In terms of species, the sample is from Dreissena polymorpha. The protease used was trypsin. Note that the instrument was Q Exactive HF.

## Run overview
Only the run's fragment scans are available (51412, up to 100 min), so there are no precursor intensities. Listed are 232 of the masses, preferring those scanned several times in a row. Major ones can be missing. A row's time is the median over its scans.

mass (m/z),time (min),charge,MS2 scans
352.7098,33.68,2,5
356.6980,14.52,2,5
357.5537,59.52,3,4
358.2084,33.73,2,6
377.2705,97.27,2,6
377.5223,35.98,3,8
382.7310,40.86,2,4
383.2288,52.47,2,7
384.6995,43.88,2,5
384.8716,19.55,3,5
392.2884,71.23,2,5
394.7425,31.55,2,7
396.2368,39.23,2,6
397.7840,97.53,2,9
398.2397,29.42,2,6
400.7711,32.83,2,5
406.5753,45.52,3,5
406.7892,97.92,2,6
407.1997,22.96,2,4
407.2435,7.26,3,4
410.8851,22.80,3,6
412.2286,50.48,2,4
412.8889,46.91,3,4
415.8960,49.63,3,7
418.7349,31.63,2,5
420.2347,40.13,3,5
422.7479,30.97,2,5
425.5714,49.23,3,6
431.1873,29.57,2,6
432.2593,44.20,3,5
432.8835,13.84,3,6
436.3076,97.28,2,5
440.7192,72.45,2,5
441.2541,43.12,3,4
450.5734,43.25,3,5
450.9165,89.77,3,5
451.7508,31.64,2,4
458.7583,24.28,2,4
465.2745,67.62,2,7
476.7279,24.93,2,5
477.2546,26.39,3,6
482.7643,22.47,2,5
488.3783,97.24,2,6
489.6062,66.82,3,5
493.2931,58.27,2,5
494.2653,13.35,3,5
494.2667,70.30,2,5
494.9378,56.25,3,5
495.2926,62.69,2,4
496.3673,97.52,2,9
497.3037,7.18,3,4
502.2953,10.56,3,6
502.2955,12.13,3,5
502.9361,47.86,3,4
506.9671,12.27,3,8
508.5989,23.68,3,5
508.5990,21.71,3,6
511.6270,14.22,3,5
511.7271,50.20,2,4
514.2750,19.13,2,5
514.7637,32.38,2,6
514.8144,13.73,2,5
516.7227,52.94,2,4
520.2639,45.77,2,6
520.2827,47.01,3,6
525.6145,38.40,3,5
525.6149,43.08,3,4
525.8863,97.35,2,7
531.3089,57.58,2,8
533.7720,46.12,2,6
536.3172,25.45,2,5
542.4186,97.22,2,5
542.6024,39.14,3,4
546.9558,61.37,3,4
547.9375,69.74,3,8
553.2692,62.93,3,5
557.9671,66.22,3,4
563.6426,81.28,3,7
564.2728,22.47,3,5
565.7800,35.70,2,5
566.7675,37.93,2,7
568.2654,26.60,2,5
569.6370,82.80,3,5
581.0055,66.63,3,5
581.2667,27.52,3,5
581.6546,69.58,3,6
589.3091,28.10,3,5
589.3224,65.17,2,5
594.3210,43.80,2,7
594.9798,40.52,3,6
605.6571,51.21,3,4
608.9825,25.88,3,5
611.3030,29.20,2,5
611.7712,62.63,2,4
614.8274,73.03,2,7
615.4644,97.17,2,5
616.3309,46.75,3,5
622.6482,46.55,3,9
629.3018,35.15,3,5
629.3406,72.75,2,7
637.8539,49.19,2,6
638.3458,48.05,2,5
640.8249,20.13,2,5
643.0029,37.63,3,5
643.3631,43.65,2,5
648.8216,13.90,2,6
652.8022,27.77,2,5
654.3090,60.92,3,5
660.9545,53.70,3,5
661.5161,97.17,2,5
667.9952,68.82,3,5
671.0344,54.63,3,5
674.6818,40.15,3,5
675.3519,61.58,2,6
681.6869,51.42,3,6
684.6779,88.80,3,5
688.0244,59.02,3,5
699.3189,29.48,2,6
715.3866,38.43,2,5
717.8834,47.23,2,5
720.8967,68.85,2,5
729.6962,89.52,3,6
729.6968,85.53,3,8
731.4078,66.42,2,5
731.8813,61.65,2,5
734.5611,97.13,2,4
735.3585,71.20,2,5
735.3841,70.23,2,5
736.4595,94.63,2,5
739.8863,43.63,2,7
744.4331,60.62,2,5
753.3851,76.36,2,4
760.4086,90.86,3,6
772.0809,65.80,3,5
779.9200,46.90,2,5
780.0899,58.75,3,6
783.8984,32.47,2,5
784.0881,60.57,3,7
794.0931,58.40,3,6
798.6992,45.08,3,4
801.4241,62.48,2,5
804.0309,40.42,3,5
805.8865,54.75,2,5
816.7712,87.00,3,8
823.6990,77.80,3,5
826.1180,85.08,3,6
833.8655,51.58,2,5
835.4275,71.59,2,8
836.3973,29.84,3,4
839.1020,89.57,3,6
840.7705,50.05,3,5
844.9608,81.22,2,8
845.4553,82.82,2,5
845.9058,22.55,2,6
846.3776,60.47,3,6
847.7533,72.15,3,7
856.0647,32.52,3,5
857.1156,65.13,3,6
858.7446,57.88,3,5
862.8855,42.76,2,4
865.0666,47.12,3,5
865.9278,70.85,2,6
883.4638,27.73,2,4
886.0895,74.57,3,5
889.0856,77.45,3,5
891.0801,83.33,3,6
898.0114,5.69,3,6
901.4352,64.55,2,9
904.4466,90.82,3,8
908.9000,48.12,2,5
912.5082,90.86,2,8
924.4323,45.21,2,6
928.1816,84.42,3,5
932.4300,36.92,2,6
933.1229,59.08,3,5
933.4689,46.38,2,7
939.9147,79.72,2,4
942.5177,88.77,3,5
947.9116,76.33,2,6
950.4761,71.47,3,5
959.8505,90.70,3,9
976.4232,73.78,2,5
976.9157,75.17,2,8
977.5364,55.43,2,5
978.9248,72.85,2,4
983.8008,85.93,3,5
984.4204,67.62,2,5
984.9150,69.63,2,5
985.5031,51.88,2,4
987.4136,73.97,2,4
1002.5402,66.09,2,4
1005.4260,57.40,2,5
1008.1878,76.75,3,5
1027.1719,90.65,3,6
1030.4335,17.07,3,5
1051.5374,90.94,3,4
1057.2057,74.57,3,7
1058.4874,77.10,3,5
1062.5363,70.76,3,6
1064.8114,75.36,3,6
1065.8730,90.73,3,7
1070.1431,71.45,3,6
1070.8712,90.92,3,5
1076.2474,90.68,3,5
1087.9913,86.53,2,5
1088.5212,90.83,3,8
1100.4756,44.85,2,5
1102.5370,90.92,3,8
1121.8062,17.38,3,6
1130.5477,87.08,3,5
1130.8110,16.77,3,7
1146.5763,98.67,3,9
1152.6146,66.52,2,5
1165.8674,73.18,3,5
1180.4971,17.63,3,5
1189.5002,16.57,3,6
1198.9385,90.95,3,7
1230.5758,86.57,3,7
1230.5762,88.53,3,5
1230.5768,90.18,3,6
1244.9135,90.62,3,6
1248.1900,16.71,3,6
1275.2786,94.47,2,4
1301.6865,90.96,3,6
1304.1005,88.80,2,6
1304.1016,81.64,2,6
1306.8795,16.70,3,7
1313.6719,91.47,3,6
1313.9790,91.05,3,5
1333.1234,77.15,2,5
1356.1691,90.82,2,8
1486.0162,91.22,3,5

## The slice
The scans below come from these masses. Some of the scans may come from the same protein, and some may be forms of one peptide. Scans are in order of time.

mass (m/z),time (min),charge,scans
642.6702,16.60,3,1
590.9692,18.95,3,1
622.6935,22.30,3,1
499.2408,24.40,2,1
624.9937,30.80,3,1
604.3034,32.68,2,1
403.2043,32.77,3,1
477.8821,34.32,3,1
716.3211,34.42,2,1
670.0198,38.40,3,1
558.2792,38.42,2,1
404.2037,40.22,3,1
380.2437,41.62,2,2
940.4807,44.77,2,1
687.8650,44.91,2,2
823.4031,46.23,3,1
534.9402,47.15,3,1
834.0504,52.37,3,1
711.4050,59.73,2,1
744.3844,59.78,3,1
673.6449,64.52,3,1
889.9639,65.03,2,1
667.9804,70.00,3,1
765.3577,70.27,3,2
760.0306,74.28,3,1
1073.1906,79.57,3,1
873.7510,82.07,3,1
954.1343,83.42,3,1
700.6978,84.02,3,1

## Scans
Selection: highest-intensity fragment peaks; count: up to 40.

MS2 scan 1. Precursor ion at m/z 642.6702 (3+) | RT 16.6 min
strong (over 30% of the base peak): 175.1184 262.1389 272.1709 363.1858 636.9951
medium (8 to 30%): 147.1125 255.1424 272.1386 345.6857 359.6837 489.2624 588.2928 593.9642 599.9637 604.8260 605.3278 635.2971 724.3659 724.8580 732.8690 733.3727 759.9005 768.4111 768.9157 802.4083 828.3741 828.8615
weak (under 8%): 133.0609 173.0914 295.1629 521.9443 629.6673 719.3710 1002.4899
Peak identities:
  147.1125 y1
  262.1389 y2
  363.1858 y3
  604.8260 y11^2
  295.1629 b4^2
  359.6837 b5^2
  732.8690 b12^2
  173.0914 y3-H2O^2
  724.8580 y13-H2O^2
  724.3659 b12-NH3^2
  636.9951 parent-NH3^3
  605.3278 y11^2 iso1
  733.3727 b12^2 iso1
Best match: RRFEEPSTRPAHVTDK (prob. 90%)
Source protein: Piwi (DPMN_150059, A0A9D4J1P3)

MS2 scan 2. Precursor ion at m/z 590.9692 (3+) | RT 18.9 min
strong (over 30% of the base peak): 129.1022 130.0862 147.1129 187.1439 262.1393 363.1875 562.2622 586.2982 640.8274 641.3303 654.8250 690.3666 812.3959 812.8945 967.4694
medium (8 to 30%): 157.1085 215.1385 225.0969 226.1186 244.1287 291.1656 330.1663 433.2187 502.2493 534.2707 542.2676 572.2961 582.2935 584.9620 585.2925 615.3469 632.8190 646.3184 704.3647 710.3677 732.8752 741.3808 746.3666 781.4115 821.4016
Peak identities:
  147.1129 y1
  262.1393 y2
  363.1875 y3
  433.2187 b3
  562.2622 b4
  330.1663 b5^2
  502.2493 b8^2
  586.2982 b10^2
  654.8250 b11^2
  704.3647 b12^2
  812.3959 b14^2
  129.1022 y1-H2O
  130.0862 y1-NH3
  244.1287 y2-H2O
  582.2935 y5-NH3
  542.2676 b9-NH3^2
  646.3184 b11-NH3^2
  746.3666 b13-NH3^2
  534.2707 a4
  584.9620 parent-NH3^3
  585.2925 parent-NH3^3 iso1
  812.8945 b14^2 iso1
Best match: RFEEPSTRPAHVTDK at M+1 (prob. 99%)
Source protein: Piwi (DPMN_150059, A0A9D4J1P3)

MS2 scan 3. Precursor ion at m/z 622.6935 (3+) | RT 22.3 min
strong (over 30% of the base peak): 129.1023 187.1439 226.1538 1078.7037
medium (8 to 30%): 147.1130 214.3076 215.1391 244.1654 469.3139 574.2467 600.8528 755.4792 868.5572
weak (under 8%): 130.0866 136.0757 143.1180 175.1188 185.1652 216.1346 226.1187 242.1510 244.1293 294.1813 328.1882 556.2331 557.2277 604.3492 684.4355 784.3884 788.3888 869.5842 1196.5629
Peak identities:
  147.1130 y1
  244.1654 y2
  469.3139 y4
  684.4355 y6
  755.4792 y7
  868.5572 y8
  1078.7037 y10
  215.1391 b2
  788.3888 b7
  129.1023 y1-H2O
  130.0866 y1-NH3
  226.1538 y2-H2O
  187.1439 a2
  216.1346 internal SK
  226.1187 internal QP
  244.1293 internal DK
Best match: TISDDKQPLLASKPKPK (prob. 99%)
Source protein: Piwi (DPMN_150059, A0A9D4J1P3)

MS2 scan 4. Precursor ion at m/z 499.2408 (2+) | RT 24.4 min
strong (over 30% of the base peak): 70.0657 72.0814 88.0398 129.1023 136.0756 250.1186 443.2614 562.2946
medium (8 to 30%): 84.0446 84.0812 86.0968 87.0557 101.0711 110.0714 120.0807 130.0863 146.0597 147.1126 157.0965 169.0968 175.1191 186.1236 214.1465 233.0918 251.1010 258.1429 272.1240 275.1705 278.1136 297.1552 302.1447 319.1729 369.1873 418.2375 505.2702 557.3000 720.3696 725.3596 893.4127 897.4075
Peak identities:
  147.1126 y1
  275.1705 y2
  443.2614 y4
  557.3000 y5
  720.3696 y6
  278.1136 b2
  129.1023 y1-H2O
  130.0863 y1-NH3
  258.1429 y2-NH3
  87.0557 a1
  250.1186 a2
  297.1552 internal PAQ
  70.0657 immonium P
  84.0446 immonium Q-NH3
  84.0812 immonium K-NH3
  101.0711 immonium Q
  136.0756 immonium Y
Best match: NYYNPAQK (prob. 99%)
Source protein: Piwi (DPMN_150059, A0A9D4J1P3)

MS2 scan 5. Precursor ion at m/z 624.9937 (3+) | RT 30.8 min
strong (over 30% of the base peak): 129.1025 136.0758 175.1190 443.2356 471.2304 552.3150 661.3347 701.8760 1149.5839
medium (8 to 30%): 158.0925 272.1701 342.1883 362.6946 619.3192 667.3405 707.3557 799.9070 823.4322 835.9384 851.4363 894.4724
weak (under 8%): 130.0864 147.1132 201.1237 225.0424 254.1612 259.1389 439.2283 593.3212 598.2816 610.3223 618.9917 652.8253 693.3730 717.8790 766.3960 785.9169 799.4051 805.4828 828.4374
Peak identities:
  175.1190 y1
  439.2283 y3
  552.3150 y4
  667.3405 y5
  823.4322 y7
  894.4724 y8
  1149.5839 y11
  701.8760 y13^2
  342.1883 b4
  471.2304 b5
  362.6946 b7^2
  661.3347 b14^2
  717.8790 b15^2
  799.4051 b16^2
  259.1389 y2-NH3
  835.9384 y15-NH3^2
  707.3557 b7-NH3
  652.8253 b14-NH3^2
  158.0925 a3
  443.2356 a5
  618.9917 parent-H2O^3
  619.3192 parent-NH3^3
  254.1612 internal PR
  136.0758 immonium Y
Best match: GGAREPRPGTAGVDIYTR (prob. 99%)
Source protein: Piwi (DPMN_150059, A0A9D4J1P3)

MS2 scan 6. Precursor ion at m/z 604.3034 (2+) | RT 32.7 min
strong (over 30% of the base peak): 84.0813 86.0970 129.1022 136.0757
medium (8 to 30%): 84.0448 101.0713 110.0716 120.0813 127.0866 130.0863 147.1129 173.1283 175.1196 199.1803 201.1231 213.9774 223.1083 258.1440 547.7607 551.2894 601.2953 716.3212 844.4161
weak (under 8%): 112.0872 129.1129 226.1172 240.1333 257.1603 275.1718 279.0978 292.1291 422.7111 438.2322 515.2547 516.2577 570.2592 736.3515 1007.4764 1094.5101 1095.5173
Peak identities:
  147.1129 y1
  275.1718 y2
  438.2322 y3
  601.2953 y4
  716.3212 y5
  844.4161 y6
  422.7111 y6^2
  1007.4764 y7
  1094.5101 y8
  547.7607 y8^2
  201.1231 b2
  129.1022 y1-H2O
  130.0863 y1-NH3
  257.1603 y2-H2O
  258.1440 y2-NH3
  173.1283 a2
  279.0978 internal DY
  292.1291 internal YQ
  84.0448 immonium Q-NH3
  84.0813 immonium K-NH3
  86.0970 immonium L/I
  101.0713 immonium Q
  136.0757 immonium Y
  1095.5173 y8 iso1
Best match: ISYKDYYQK (prob. 99%)
Source protein: Piwi (DPMN_150059, A0A9D4J1P3)

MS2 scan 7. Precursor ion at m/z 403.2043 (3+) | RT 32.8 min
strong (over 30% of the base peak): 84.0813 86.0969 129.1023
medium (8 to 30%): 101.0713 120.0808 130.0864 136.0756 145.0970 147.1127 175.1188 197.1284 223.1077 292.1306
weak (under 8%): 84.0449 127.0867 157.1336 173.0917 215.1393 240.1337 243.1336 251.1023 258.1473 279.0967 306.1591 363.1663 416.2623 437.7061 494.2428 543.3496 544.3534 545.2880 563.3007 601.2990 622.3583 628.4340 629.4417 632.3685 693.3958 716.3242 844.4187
Same neutral mass as scan 6, at another charge and at about the same time. Recurring here: scan 6's y1, y4, y5 and y6.
Peak identities:
  147.1127 y1
  601.2990 y4
  716.3242 y5
  844.4187 y6
  129.1023 y1-H2O
  130.0864 y1-NH3
  258.1473 y2-NH3
  84.0449 immonium Q-NH3
  84.0813 immonium K-NH3
  86.0969 immonium L/I
  101.0713 immonium Q
  136.0756 immonium Y
Best match: ISYKDYYQK (prob. 99%)
Source protein: Piwi (DPMN_150059, A0A9D4J1P3)

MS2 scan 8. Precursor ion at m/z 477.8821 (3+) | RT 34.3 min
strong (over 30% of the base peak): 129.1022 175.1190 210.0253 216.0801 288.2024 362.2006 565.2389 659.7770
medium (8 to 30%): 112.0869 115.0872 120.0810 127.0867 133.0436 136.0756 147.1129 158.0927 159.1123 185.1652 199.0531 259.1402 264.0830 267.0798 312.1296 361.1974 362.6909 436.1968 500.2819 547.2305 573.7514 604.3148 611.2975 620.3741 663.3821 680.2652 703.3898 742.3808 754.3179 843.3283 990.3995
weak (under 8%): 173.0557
Peak identities:
  175.1190 y1
  436.1968 y3
  565.2389 y4
  680.2652 y5
  843.3283 y6
  990.3995 y7
  573.7514 y8^2
  659.7770 y10^2
  158.0927 y1-NH3
  259.1402 y2-NH3
  547.2305 y4-H2O
  112.0869 immonium R-NH3
  120.0810 immonium F
  133.0436 immonium C(cam)
  136.0756 immonium Y
Best match: LGDRFYDEC(+57.02)TR (prob. 99%)
Source protein: Piwi (DPMN_150059, A0A9D4J1P3)

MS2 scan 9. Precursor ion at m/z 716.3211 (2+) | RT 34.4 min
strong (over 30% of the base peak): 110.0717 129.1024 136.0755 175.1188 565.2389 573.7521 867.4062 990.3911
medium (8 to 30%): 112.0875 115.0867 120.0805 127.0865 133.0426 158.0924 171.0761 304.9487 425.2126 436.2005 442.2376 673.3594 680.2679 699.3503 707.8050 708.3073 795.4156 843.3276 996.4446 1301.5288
The same neutral mass as scan 8, at another charge and at about the same time. Shared peaks include scan 8's y1, y3, y4, y5, y6, y7 and y8^2.
Peak identities:
  175.1188 y1
  436.2005 y3
  565.2389 y4
  680.2679 y5
  843.3276 y6
  990.3911 y7
  573.7521 y8^2
  442.2376 b4
  867.4062 b7
  996.4446 b8
  158.0924 y1-NH3
  1301.5288 y10-NH3
  425.2126 b4-NH3
  707.8050 parent-NH3^2
  112.0875 immonium R-NH3
  120.0805 immonium F
  133.0426 immonium C(cam)
  136.0755 immonium Y
  708.3073 parent-NH3^2 iso1
Best match: LGDRFYDEC(+57.02)TR (prob. 99%)
Source protein: Piwi (DPMN_150059, A0A9D4J1P3)

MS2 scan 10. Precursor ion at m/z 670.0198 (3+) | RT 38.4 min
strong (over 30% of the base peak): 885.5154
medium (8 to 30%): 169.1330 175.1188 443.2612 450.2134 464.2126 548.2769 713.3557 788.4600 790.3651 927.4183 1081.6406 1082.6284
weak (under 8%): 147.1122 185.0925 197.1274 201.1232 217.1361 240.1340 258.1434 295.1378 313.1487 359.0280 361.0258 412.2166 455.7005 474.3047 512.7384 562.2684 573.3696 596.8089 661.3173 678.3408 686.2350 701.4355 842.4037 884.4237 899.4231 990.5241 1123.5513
Peak identities:
  175.1188 y1
  474.3047 y4
  573.3696 y5
  701.4355 y6
  788.4600 y7
  885.5154 y8
  443.2612 y8^2
  1081.6406 y10
  661.3173 b5
  790.3651 b6
  927.4183 b7
  464.2126 b7^2
  512.7384 b8^2
  1123.5513 b9
  562.2684 b9^2
  455.7005 b7-NH3^2
  899.4231 a7
  169.1330 internal PV-CO
  185.0925 internal PS
  197.1274 internal PV
  295.1378 internal PSQ-H2O
  313.1487 internal PSQ
  412.2166 internal VPSQ
Best match: KLC(+57.02)C(+57.02)VEHPVPSQVIVSR (prob. 99%)
Source protein: Piwi (DPMN_150059, A0A9D4J1P3)

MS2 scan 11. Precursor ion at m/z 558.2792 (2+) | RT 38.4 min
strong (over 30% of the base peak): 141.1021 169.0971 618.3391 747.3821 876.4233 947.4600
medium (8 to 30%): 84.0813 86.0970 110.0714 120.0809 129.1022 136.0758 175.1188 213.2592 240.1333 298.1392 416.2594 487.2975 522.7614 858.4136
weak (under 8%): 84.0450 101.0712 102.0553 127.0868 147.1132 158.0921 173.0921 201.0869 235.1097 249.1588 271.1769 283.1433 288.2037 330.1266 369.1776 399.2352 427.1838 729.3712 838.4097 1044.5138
Peak identities:
  175.1188 y1
  288.2037 y2
  416.2594 y3
  487.2975 y4
  618.3391 y5
  747.3821 y6
  876.4233 y7
  947.4600 y8
  1044.5138 y9
  522.7614 y9^2
  169.0971 b2
  240.1333 b3
  369.1776 b4
  158.0921 y1-NH3
  271.1769 y2-NH3
  399.2352 y3-NH3
  729.3712 y6-H2O
  858.4136 y7-H2O
  141.1021 a2
  173.0921 internal AE-CO
  201.0869 internal AE
  298.1392 internal PAE
  330.1266 internal AEE
  427.1838 internal PAEE
  84.0450 immonium E-H2O
  86.0970 immonium L/I
  101.0712 immonium Q
  102.0553 immonium E
Best match: APAEEMAQLR (prob. 99%)
Source protein: Piwi (DPMN_150059, A0A9D4J1P3)

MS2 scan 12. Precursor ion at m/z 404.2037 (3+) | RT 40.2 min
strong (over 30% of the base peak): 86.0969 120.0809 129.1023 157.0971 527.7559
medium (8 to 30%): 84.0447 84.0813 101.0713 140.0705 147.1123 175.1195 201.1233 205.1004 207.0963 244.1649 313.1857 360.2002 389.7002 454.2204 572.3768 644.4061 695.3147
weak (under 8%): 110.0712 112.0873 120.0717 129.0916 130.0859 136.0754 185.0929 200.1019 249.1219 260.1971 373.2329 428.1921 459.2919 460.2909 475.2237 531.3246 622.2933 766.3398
Peak identities:
  175.1195 y1
  360.2002 y3
  475.2237 y4
  622.2933 y5
  389.7002 y6^2
  454.2204 y7^2
  527.7559 y8^2
  157.0971 b2
  129.1023 a2
  84.0447 immonium E-H2O
  112.0873 immonium R-NH3
  120.0809 immonium F
Best match: GVFERFDANR (prob. 99%)
Source protein: EF-hand domain-containing protein (DPMN_069916, A0A9D4BVA5)

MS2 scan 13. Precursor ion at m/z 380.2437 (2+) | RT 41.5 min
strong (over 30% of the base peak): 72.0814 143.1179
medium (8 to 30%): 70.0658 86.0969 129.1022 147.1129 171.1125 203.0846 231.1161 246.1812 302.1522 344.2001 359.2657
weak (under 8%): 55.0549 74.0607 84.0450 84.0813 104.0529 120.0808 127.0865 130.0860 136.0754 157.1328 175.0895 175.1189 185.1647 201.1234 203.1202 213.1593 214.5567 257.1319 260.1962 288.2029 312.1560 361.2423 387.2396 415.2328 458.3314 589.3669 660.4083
Peak identities:
  147.1129 y1
  246.1812 y2
  359.2657 y3
  458.3314 y4
  589.3669 y5
  660.4083 y6
  171.1125 b2
  302.1522 b3
  129.1022 y1-H2O
  130.0860 y1-NH3
  143.1179 a2
  175.0895 internal AM-CO
  185.1647 internal VI-CO
  203.0846 internal AM
  203.1202 internal MV-CO
  213.1593 internal VI
  231.1161 internal MV
  344.2001 internal MVI
  415.2328 internal AMVI
  72.0814 immonium V
  84.0813 immonium K-NH3
  86.0969 immonium L/I
  104.0529 immonium M
Best match: VAMVIVK (prob. 99%)
Source protein: Piwi (DPMN_150059, A0A9D4J1P3)

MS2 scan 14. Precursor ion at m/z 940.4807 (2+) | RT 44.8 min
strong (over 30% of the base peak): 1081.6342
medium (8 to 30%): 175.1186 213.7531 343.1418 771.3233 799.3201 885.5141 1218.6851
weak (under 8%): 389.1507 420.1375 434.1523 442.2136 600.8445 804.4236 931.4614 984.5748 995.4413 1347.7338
Against scan 10, the neutral mass is about 128.09 Da lighter. Recurring here: scan 10's y1, y8 and y10. Shifted by that mass: that scan's b7 to 799.3201 (b6 here), b9 to 995.4413 (b8 here).
Peak identities:
  175.1186 y1
  885.5141 y8
  984.5748 y9
  1081.6342 y10
  1218.6851 y11
  1347.7338 y12
  434.1523 b3
  799.3201 b6
  995.4413 b8
  600.8445 y11-H2O^2
  771.3233 a6
  389.1507 internal C(+57.02)VE
  420.1375 internal C(+57.02)C(+57.02)V
Best match: LC(+57.02)C(+57.02)VEHPVPSQVIVSR (prob. 90%)
Source protein: Piwi (DPMN_150059, A0A9D4J1P3)

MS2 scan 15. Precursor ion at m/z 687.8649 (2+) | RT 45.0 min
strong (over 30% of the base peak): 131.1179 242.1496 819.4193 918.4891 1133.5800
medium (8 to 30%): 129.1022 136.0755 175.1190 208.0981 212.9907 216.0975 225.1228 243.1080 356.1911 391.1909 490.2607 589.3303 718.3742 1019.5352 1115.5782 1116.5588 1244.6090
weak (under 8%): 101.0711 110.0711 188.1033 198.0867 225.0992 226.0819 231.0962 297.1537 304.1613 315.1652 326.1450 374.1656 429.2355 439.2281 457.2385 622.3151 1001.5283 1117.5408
Peak identities:
  175.1190 y1
  304.1613 y2
  391.1909 y3
  490.2607 y4
  589.3303 y5
  718.3742 y6
  819.4193 y7
  918.4891 y8
  1019.5352 y9
  1133.5800 y10
  242.1496 b2
  356.1911 b3
  457.2385 b4
  374.1656 y3-NH3
  1001.5283 y9-H2O
  1115.5782 y10-H2O
  1116.5588 y10-NH3
  1244.6090 y11-NH3
  622.3151 y11-H2O^2
  225.1228 b2-NH3
  439.2281 b4-H2O
  188.1033 internal NT-CO
  198.0867 internal NT-H2O
  216.0975 internal NT
  231.0962 internal TE
  243.1080 internal QN
  297.1537 internal NTV-H2O
  315.1652 internal NTV
  429.2355 internal VTEV
  101.0711 immonium Q
Best match: LQNTVTEVVSER (prob. 99%)
Source protein: Piwi (DPMN_150059, A0A9D4J1P3)

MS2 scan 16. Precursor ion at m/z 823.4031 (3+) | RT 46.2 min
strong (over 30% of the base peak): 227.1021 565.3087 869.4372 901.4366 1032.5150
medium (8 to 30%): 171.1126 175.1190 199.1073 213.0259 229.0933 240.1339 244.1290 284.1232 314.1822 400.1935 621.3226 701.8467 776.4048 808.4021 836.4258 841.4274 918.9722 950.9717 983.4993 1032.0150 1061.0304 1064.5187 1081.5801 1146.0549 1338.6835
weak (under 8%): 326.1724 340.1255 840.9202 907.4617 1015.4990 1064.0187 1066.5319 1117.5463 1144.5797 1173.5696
Peak identities:
  175.1190 y1
  565.3087 y4
  836.4258 y7
  907.4617 y8
  701.8467 y13^2
  808.4021 y15^2
  901.4366 y17^2
  950.9717 y18^2
  1015.4990 y19^2
  1064.0187 y20^2
  171.1126 b2
  1066.5319 b12
  1144.5797 y11-CH4SO
  1338.6835 y13-CH4SO
  776.4048 y15-CH4SO^2
  869.4372 y17-CH4SO^2
  918.9722 y18-CH4SO^2
  983.4993 y19-CH4SO^2
  1032.0150 y20-CH4SO^2
  229.0933 internal GGGG
  284.1232 internal GPE
  326.1724 internal PEV
  400.1935 internal GEGR
  1032.5150 y20-CH4SO^2 iso1
  1064.5187 y20^2 iso1
Best match: LGGGGPEVGEGRPPPGM(+15.99)AGVDIYNR (prob. 90%)
Source protein: Piwi (DPMN_150059, A0A9D4J1P3)

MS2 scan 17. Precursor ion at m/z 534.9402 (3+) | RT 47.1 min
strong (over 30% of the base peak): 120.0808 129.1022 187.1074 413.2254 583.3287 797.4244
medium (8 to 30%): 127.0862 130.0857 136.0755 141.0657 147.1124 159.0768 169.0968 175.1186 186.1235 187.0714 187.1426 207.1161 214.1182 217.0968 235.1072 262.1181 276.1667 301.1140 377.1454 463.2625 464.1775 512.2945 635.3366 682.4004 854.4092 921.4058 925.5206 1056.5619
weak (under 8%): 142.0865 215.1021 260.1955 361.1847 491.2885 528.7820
Peak identities:
  175.1186 y1
  276.1667 y2
  413.2254 y3
  207.1161 y3^2
  512.2945 y4
  583.3287 y5
  682.4004 y6
  797.4244 y7
  925.5206 y8
  463.2625 y8^2
  1056.5619 y9
  528.7820 y9^2
  635.3366 y11^2
  187.0714 b2
  921.4058 b8
  159.0768 a2
  186.1235 internal NV-CO
  187.1074 internal DV-CO
  214.1182 internal NV
  215.1021 internal DV
  262.1181 internal FN
  361.1847 internal FNV
  377.1454 internal DFN
  120.0808 immonium F
Best match: ADFNVMKDVAVHTR (prob. 99%)
Source protein: Piwi (DPMN_150059, A0A9D4J1P3)

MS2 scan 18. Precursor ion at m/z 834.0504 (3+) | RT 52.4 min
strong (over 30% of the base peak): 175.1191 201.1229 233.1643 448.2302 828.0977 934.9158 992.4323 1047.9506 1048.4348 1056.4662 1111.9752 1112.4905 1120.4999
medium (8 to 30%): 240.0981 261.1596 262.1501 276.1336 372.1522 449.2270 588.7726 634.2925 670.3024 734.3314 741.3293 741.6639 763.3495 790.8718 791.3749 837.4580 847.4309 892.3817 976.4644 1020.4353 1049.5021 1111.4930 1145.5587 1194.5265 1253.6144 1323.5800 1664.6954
Peak identities:
  175.1191 y1
  262.1501 y2
  448.2302 y3
  634.2925 y5
  892.3817 y7
  1020.4353 y8
  588.7726 y9^2
  670.3024 y10^2
  734.3314 y11^2
  790.8718 y12^2
  934.9158 y14^2
  992.4323 y15^2
  1056.4662 y16^2
  1120.4999 y17^2
  261.1596 b2
  1047.9506 y16-NH3^2
  1111.9752 y17-NH3^2
  1111.4930 b17-NH3^2
  233.1643 a2
  276.1336 internal FQ
  372.1522 internal QQD
  791.3749 y12^2 iso1
Best match: IFQQDC(+57.02)QLQYRQEEADWSR (prob. 99%)
Source protein: Piwi (DPMN_150059, A0A9D4J1P3)

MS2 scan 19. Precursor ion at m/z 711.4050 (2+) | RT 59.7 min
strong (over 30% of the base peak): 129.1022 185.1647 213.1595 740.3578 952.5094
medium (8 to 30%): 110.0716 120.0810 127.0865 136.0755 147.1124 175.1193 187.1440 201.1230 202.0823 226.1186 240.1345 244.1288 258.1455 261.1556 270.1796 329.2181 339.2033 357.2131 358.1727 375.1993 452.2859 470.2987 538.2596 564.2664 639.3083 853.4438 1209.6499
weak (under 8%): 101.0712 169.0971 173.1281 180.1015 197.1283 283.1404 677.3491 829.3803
Peak identities:
  147.1124 y1
  261.1556 y2
  375.1993 y3
  538.2596 y4
  639.3083 y5
  740.3578 y6
  853.4438 y7
  952.5094 y8
  1209.6499 y11
  213.1595 b2
  270.1796 b3
  357.2131 b4
  470.2987 b5
  129.1022 y1-H2O
  244.1288 y2-NH3
  358.1727 y3-NH3
  339.2033 b4-H2O
  452.2859 b5-H2O
  185.1647 a2
  329.2181 a4
  173.1281 internal SI-CO
  201.1230 internal SI
  240.1345 internal GSI-H2O
  258.1455 internal GSI
  136.0755 immonium Y
Best match: LVGSIVLTTYNNK (prob. 99%)
Source protein: Piwi (DPMN_150059, A0A9D4J1P3)

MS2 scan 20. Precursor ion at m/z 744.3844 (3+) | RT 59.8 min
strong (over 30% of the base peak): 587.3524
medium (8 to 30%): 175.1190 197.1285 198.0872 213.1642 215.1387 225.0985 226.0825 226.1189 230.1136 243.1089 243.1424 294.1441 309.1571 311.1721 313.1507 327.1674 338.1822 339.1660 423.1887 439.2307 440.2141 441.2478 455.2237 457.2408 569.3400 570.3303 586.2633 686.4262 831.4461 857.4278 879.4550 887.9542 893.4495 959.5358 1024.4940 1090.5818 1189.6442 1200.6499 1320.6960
Peak identities:
  587.3524 y5
  686.4262 y6
  959.5358 y8
  1090.5818 y9
  1189.6442 y10
  1320.6960 y11
  887.9542 y15^2
  243.1089 b2
  457.2408 b4
  569.3400 y5-H2O
  570.3303 y5-NH3
  225.0985 b2-H2O
  226.0825 b2-NH3
  338.1822 b3-H2O
  339.1660 b3-NH3
  439.2307 b4-H2O
  440.2141 b4-NH3
  893.4495 b8-H2O
  1024.4940 b9-H2O
  197.1285 internal VP
  215.1387 internal LT
  226.1189 internal PQ
  230.1136 internal QT
  309.1571 internal TPQ-H2O
  313.1507 internal PTN
  327.1674 internal TPQ
  441.2478 internal PTNK
  455.2237 internal PQTQ
  586.2633 internal PQTQM
Best match: QNLTPQTQMVMC(+57.02)IVPTNKK (prob. 90%)
Source protein: Piwi (DPMN_150059, A0A9D4J1P3)

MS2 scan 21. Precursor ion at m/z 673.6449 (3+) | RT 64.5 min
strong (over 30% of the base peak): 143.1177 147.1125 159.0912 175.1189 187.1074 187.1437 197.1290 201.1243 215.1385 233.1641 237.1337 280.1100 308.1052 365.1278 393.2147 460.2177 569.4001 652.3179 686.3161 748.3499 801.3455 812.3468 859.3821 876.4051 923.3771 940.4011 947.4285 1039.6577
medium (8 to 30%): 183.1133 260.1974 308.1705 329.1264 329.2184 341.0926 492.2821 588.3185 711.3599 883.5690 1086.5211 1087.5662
Peak identities:
  147.1125 y1
  393.2147 y3
  492.2821 y4
  652.3179 y5
  812.3468 y6
  940.4011 y7
  588.3185 b5
  329.2184 y3-CH4SO
  748.3499 y6-CH4SO
  876.4051 y7-CH4SO
  923.3771 y7-NH3
  329.1264 b3-H2O
  686.3161 b6-NH3
  801.3455 b7-NH3
  947.4285 b8-H2O
Best match: QSMKLDDFIQC(+57.02)C(+57.02)VM(+15.99)VK at M+1 (prob. 90%)
Source protein: EF-hand domain-containing protein (DPMN_069916, A0A9D4BVA5)

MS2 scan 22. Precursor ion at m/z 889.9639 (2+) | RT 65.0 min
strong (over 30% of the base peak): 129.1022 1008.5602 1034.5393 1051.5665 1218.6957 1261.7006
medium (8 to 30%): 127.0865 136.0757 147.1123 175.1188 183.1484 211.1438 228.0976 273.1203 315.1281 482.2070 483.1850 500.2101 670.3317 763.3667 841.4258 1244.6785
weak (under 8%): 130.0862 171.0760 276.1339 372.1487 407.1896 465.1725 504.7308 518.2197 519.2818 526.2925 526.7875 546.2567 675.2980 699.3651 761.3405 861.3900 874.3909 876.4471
Peak identities:
  175.1188 y1
  670.3317 y5
  841.4258 y6
  1051.5665 y8
  526.2925 y8^2
  1261.7006 y10
  518.2197 b6
  1034.5393 y8-NH3
  1244.6785 y10-NH3
  228.0976 b3-H2O
  315.1281 b4-H2O
  372.1487 b5-H2O
  500.2101 b6-H2O
  183.1484 internal PI-CO
  211.1438 internal PI
  273.1203 internal SGQ
  136.0757 immonium Y
Best match: SGTSGQPIPLK(+43.01)ANYFR (prob. 40%)
Source protein: Piwi (DPMN_150059, A0A9D4J1P3), if the peptide is right

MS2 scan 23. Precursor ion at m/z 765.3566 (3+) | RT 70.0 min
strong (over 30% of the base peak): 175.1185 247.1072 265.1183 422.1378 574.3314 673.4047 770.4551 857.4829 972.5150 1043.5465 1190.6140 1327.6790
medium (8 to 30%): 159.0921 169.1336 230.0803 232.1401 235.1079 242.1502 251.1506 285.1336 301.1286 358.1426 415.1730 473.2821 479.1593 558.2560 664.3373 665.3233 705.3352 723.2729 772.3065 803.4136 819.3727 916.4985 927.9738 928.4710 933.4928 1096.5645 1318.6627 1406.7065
Peak identities:
  175.1185 y1
  473.2821 y4
  574.3314 y5
  673.4047 y6
  770.4551 y7
  857.4829 y8
  972.5150 y9
  1043.5465 y10
  1190.6140 y11
  1327.6790 y12
  664.3373 y12^2
  927.9738 y17^2
  422.1378 b3-H2O
  479.1593 b4-H2O
  265.1183 a2
  251.1506 internal LH
  285.1336 internal HF
  301.1286 internal WN
  415.1730 internal GGWN
  159.0921 immonium W
  928.4710 y17^2 iso1
Best match: EYM(+15.99)GGWNLHFADSPVTINAR (prob. 90%)
Source protein: Piwi (DPMN_150059, A0A9D4J1P3)

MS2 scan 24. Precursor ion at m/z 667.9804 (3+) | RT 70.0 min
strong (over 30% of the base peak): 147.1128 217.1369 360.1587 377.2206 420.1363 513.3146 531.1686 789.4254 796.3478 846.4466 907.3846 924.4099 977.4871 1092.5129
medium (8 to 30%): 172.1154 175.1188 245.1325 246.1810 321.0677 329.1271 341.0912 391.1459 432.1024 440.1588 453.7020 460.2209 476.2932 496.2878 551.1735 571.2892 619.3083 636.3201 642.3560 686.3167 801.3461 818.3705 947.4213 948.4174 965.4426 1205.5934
Peak identities:
  147.1128 y1
  246.1810 y2
  377.2206 y3
  476.2932 y4
  636.3201 y5
  796.3478 y6
  924.4099 y7
  818.3705 b7
  965.4426 b8
  907.3846 y7-NH3
  329.1271 b3-H2O
  571.2892 b5-NH3
  686.3167 b6-NH3
  801.3461 b7-NH3
  947.4213 b8-H2O
  948.4174 b8-NH3
  391.1459 internal C(+57.02)VM
  420.1363 internal C(+57.02)C(+57.02)V
  551.1735 internal C(+57.02)C(+57.02)VM
Best match: QSMKLDDFIQC(+57.02)C(+57.02)VMVK (prob. 99%)
Source protein: EF-hand domain-containing protein (DPMN_069916, A0A9D4BVA5)

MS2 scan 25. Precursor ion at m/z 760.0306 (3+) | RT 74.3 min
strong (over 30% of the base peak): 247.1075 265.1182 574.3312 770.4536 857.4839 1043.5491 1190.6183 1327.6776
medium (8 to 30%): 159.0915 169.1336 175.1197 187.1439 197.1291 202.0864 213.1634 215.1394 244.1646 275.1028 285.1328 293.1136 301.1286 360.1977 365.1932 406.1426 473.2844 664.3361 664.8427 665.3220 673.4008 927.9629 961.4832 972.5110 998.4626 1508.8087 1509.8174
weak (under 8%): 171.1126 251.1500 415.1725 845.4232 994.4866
Compared with scan 23, this peptide measures about 15.98 Da lighter. The peaks in common include scan 23's y7, y8, y9, y10, y11, y12, y12^2 and y17^2.
Peak identities:
  175.1197 y1
  360.1977 y3
  473.2844 y4
  574.3312 y5
  673.4008 y6
  770.4536 y7
  857.4839 y8
  972.5110 y9
  1043.5491 y10
  1190.6183 y11
  1327.6776 y12
  664.3361 y12^2
  927.9629 y17^2
  293.1136 b2
  275.1028 b2-H2O
  406.1426 b3-H2O
  265.1182 a2
  169.1336 internal PV-CO
  187.1439 internal TI-CO
  197.1291 internal PV
  215.1394 internal TI
  251.1500 internal LH
  285.1328 internal HF
  301.1286 internal WN
  365.1932 internal NLH
  415.1725 internal GGWN
  159.0915 immonium W
  664.8427 y12^2 iso1
Best match: EYMGGWNLHFADSPVTINAR (prob. 99%)
Source protein: Piwi (DPMN_150059, A0A9D4J1P3)

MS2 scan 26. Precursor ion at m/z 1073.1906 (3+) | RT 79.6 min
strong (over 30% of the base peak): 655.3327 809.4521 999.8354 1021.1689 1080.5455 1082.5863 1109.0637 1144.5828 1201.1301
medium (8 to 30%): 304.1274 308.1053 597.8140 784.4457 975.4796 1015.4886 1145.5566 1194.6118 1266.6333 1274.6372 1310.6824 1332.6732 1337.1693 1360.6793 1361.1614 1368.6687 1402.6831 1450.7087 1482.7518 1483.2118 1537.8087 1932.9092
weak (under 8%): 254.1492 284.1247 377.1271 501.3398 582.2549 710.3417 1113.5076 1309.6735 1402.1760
Peak identities:
  809.4521 y7
  1194.6118 y10
  597.8140 y10^2
  1309.6735 y11
  655.3327 y11^2
  975.4796 y17^2
  1080.5455 y19^2
  1109.0637 y20^2
  1144.5828 y21^2
  1201.1301 y22^2
  1274.6372 y23^2
  1368.6687 y25^2
  1021.1689 y28^3
  254.1492 b3
  1932.9092 y17-NH3
Best match: VGPPMGMM(+15.99)IAGPIPVELSDDRNDSYLSAIR (prob. 45%); VGPPMGM(+15.99)MIAGPIPVELSDDRNDSYLSAIR (prob. 25%); VGPPM(+15.99)GMMIAGPIPVELSDDRNDSYLSAIR (prob. 20%)
These differ only in where the modification sits.
Source protein: Piwi (DPMN_150059, A0A9D4J1P3)

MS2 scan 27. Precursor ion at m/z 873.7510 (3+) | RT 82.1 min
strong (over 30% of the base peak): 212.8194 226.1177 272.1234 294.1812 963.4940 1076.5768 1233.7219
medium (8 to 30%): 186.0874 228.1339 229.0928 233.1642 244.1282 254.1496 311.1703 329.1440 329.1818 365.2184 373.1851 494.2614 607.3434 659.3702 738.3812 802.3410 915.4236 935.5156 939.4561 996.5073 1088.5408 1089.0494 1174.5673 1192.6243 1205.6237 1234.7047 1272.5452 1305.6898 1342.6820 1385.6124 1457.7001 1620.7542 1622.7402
Peak identities:
  294.1812 y2
  365.2184 y3
  494.2614 y4
  607.3434 y5
  738.3812 y6
  963.4940 y8
  1076.5768 y9
  1205.6237 y10
  1342.6820 y11
  1457.7001 y12
  1620.7542 y13
  939.4561 y16^2
  1088.5408 y19^2
  1174.5673 y21^2
  272.1234 b3
  329.1440 b4
  244.1282 a3
  186.0874 internal GQ
  226.1177 internal PQ
  1089.0494 y19^2 iso1
Best match: DGVGDGQLSAVYDHELPQMLEAFK (prob. 99%)
Source protein: Piwi (DPMN_150059, A0A9D4J1P3)
Probable co-eluting peptide: VQTLLQEYLGGVELGK [z=2] - b2 228.1339, b3 329.1818, y7 659.3702, y9 935.5156, y11 1192.6243

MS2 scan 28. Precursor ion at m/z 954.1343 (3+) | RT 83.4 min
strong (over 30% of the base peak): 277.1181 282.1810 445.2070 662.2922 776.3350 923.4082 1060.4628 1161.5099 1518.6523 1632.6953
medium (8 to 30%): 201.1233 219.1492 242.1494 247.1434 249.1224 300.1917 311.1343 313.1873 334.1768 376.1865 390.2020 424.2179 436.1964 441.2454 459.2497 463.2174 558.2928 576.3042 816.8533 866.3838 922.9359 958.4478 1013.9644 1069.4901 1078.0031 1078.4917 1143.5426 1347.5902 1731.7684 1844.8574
Peak identities:
  436.1964 y3
  662.2922 y5
  776.3350 y6
  923.4082 y7
  1060.4628 y8
  1161.5099 y9
  1347.5902 y10
  1518.6523 y12
  1632.6953 y13
  816.8533 y13^2
  1731.7684 y14
  866.3838 y14^2
  1844.8574 y15
  922.9359 y15^2
  958.4478 y16^2
  201.1233 b2
  300.1917 b3
  576.3042 b5
  1013.9644 y17-NH3^2
  282.1810 b3-H2O
  558.2928 b5-H2O
  219.1492 internal VF-CO
  242.1494 internal LQ
  247.1434 internal VF
  249.1224 internal FE-CO
  277.1181 internal FE
  313.1873 internal QAL
  334.1768 internal SVF
  376.1865 internal VFE
  390.2020 internal FEL
  441.2454 internal LQQA
  463.2174 internal SVFE
Best match: ISVFELQQALVNGNWTHFNPETC(+57.02)R (prob. 99%)
Source protein: EF-hand domain-containing protein (DPMN_069916, A0A9D4BVA5)

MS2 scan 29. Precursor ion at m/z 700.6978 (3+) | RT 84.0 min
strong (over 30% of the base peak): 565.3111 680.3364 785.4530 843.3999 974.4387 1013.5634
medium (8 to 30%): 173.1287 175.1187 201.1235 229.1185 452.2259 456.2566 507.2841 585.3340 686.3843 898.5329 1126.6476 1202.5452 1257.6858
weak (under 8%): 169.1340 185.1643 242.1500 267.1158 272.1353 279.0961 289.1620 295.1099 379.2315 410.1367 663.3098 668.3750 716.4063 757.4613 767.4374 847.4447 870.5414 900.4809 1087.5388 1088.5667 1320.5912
Peak identities:
  175.1187 y1
  289.1620 y2
  452.2259 y3
  565.3111 y4
  680.3364 y5
  843.3999 y6
  974.4387 y7
  1202.5452 y9
  585.3340 b5
  686.3843 b6
  785.4530 b7
  898.5329 b8
  1013.5634 b9
  507.2841 b9^2
  1126.6476 b10
  1257.6858 b11
  272.1353 y2-NH3
  663.3098 y5-NH3
  668.3750 b6-H2O
  767.4374 b7-H2O
  757.4613 a7
  870.5414 a8
  173.1287 internal TV-CO
  201.1235 internal TV
  229.1185 internal LD
  267.1158 internal MY-CO
  279.0961 internal YD
  295.1099 internal MY
  410.1367 internal MYD
Best match: ILRSDTVLDIMYDLYNR (prob. 99%)
Source protein: Piwi (DPMN_150059, A0A9D4J1P3)

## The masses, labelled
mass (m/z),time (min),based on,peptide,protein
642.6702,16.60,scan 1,RRFEEPSTRPAHVTDK,Piwi (A0A9D4J1P3)
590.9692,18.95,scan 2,RFEEPSTRPAHVTDK at M+1,Piwi (A0A9D4J1P3)
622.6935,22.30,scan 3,TISDDKQPLLASKPKPK,Piwi (A0A9D4J1P3)
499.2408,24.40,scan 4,NYYNPAQK,Piwi (A0A9D4J1P3)
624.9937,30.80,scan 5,GGAREPRPGTAGVDIYTR,Piwi (A0A9D4J1P3)
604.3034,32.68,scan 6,ISYKDYYQK,Piwi (A0A9D4J1P3)
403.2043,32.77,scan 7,ISYKDYYQK,Piwi (A0A9D4J1P3)
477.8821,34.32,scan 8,LGDRFYDEC(+57.02)TR,Piwi (A0A9D4J1P3)
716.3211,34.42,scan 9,LGDRFYDEC(+57.02)TR,Piwi (A0A9D4J1P3)
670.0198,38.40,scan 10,KLC(+57.02)C(+57.02)VEHPVPSQVIVSR,Piwi (A0A9D4J1P3)
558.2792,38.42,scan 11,APAEEMAQLR,Piwi (A0A9D4J1P3)
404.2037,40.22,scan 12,GVFERFDANR,EF-hand domain-containing protein (A0A9D4BVA5)
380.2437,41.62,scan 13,VAMVIVK,Piwi (A0A9D4J1P3)
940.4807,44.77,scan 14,LC(+57.02)C(+57.02)VEHPVPSQVIVSR,Piwi (A0A9D4J1P3)
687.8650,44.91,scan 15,LQNTVTEVVSER,Piwi (A0A9D4J1P3)
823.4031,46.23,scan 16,LGGGGPEVGEGRPPPGM(+15.99)AGVDIYNR,Piwi (A0A9D4J1P3)
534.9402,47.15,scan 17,ADFNVMKDVAVHTR,Piwi (A0A9D4J1P3)
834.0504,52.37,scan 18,IFQQDC(+57.02)QLQYRQEEADWSR,Piwi (A0A9D4J1P3)
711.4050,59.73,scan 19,LVGSIVLTTYNNK,Piwi (A0A9D4J1P3)
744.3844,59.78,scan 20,QNLTPQTQMVMC(+57.02)IVPTNKK,Piwi (A0A9D4J1P3)
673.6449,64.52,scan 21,QSMKLDDFIQC(+57.02)C(+57.02)VM(+15.99)VK at M+1,EF-hand domain-containing protein (A0A9D4BVA5)
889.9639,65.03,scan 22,SGTSGQPIPLK(+43.01)ANYFR (only a guess),"Piwi (A0A9D4J1P3), if the peptide is right"
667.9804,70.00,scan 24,QSMKLDDFIQC(+57.02)C(+57.02)VMVK,EF-hand domain-containing protein (A0A9D4BVA5)
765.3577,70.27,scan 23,EYM(+15.99)GGWNLHFADSPVTINAR,Piwi (A0A9D4J1P3)
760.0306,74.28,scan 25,EYMGGWNLHFADSPVTINAR,Piwi (A0A9D4J1P3)
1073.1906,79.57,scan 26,VGPPMGMM(+15.99)IAGPIPVELSDDRNDSYLSAIR (site uncertain),Piwi (A0A9D4J1P3)
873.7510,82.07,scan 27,DGVGDGQLSAVYDHELPQMLEAFK,Piwi (A0A9D4J1P3)
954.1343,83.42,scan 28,ISVFELQQALVNGNWTHFNPETC(+57.02)R,EF-hand domain-containing protein (A0A9D4BVA5)
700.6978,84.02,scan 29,ILRSDTVLDIMYDLYNR,Piwi (A0A9D4J1P3)

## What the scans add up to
- Scans 1, 2, 3, 4, 5, 6, 7, 8, 9, 10, 11, 13, 14, 15, 16, 17, 18, 19, 20, 23, 25, 26, 27 and 29: 21 peptides of Piwi (DPMN_150059, A0A9D4J1P3). These scans cover residues 82-134, 156-171, 241-252, 299-306, 341-368, 370-382, 407-415, 420-436, 464-477, 502-521, 528-546, 584-632, 640-656, 769-792 and 803-809 of its 929 residues. Scan 22 may belong here too.
- Scans 12, 21, 24 and 28: 3 peptides of EF-hand domain-containing protein (DPMN_069916, A0A9D4BVA5). These scans cover residues 75-98, 129-138 and 176-191 of its 224 residues.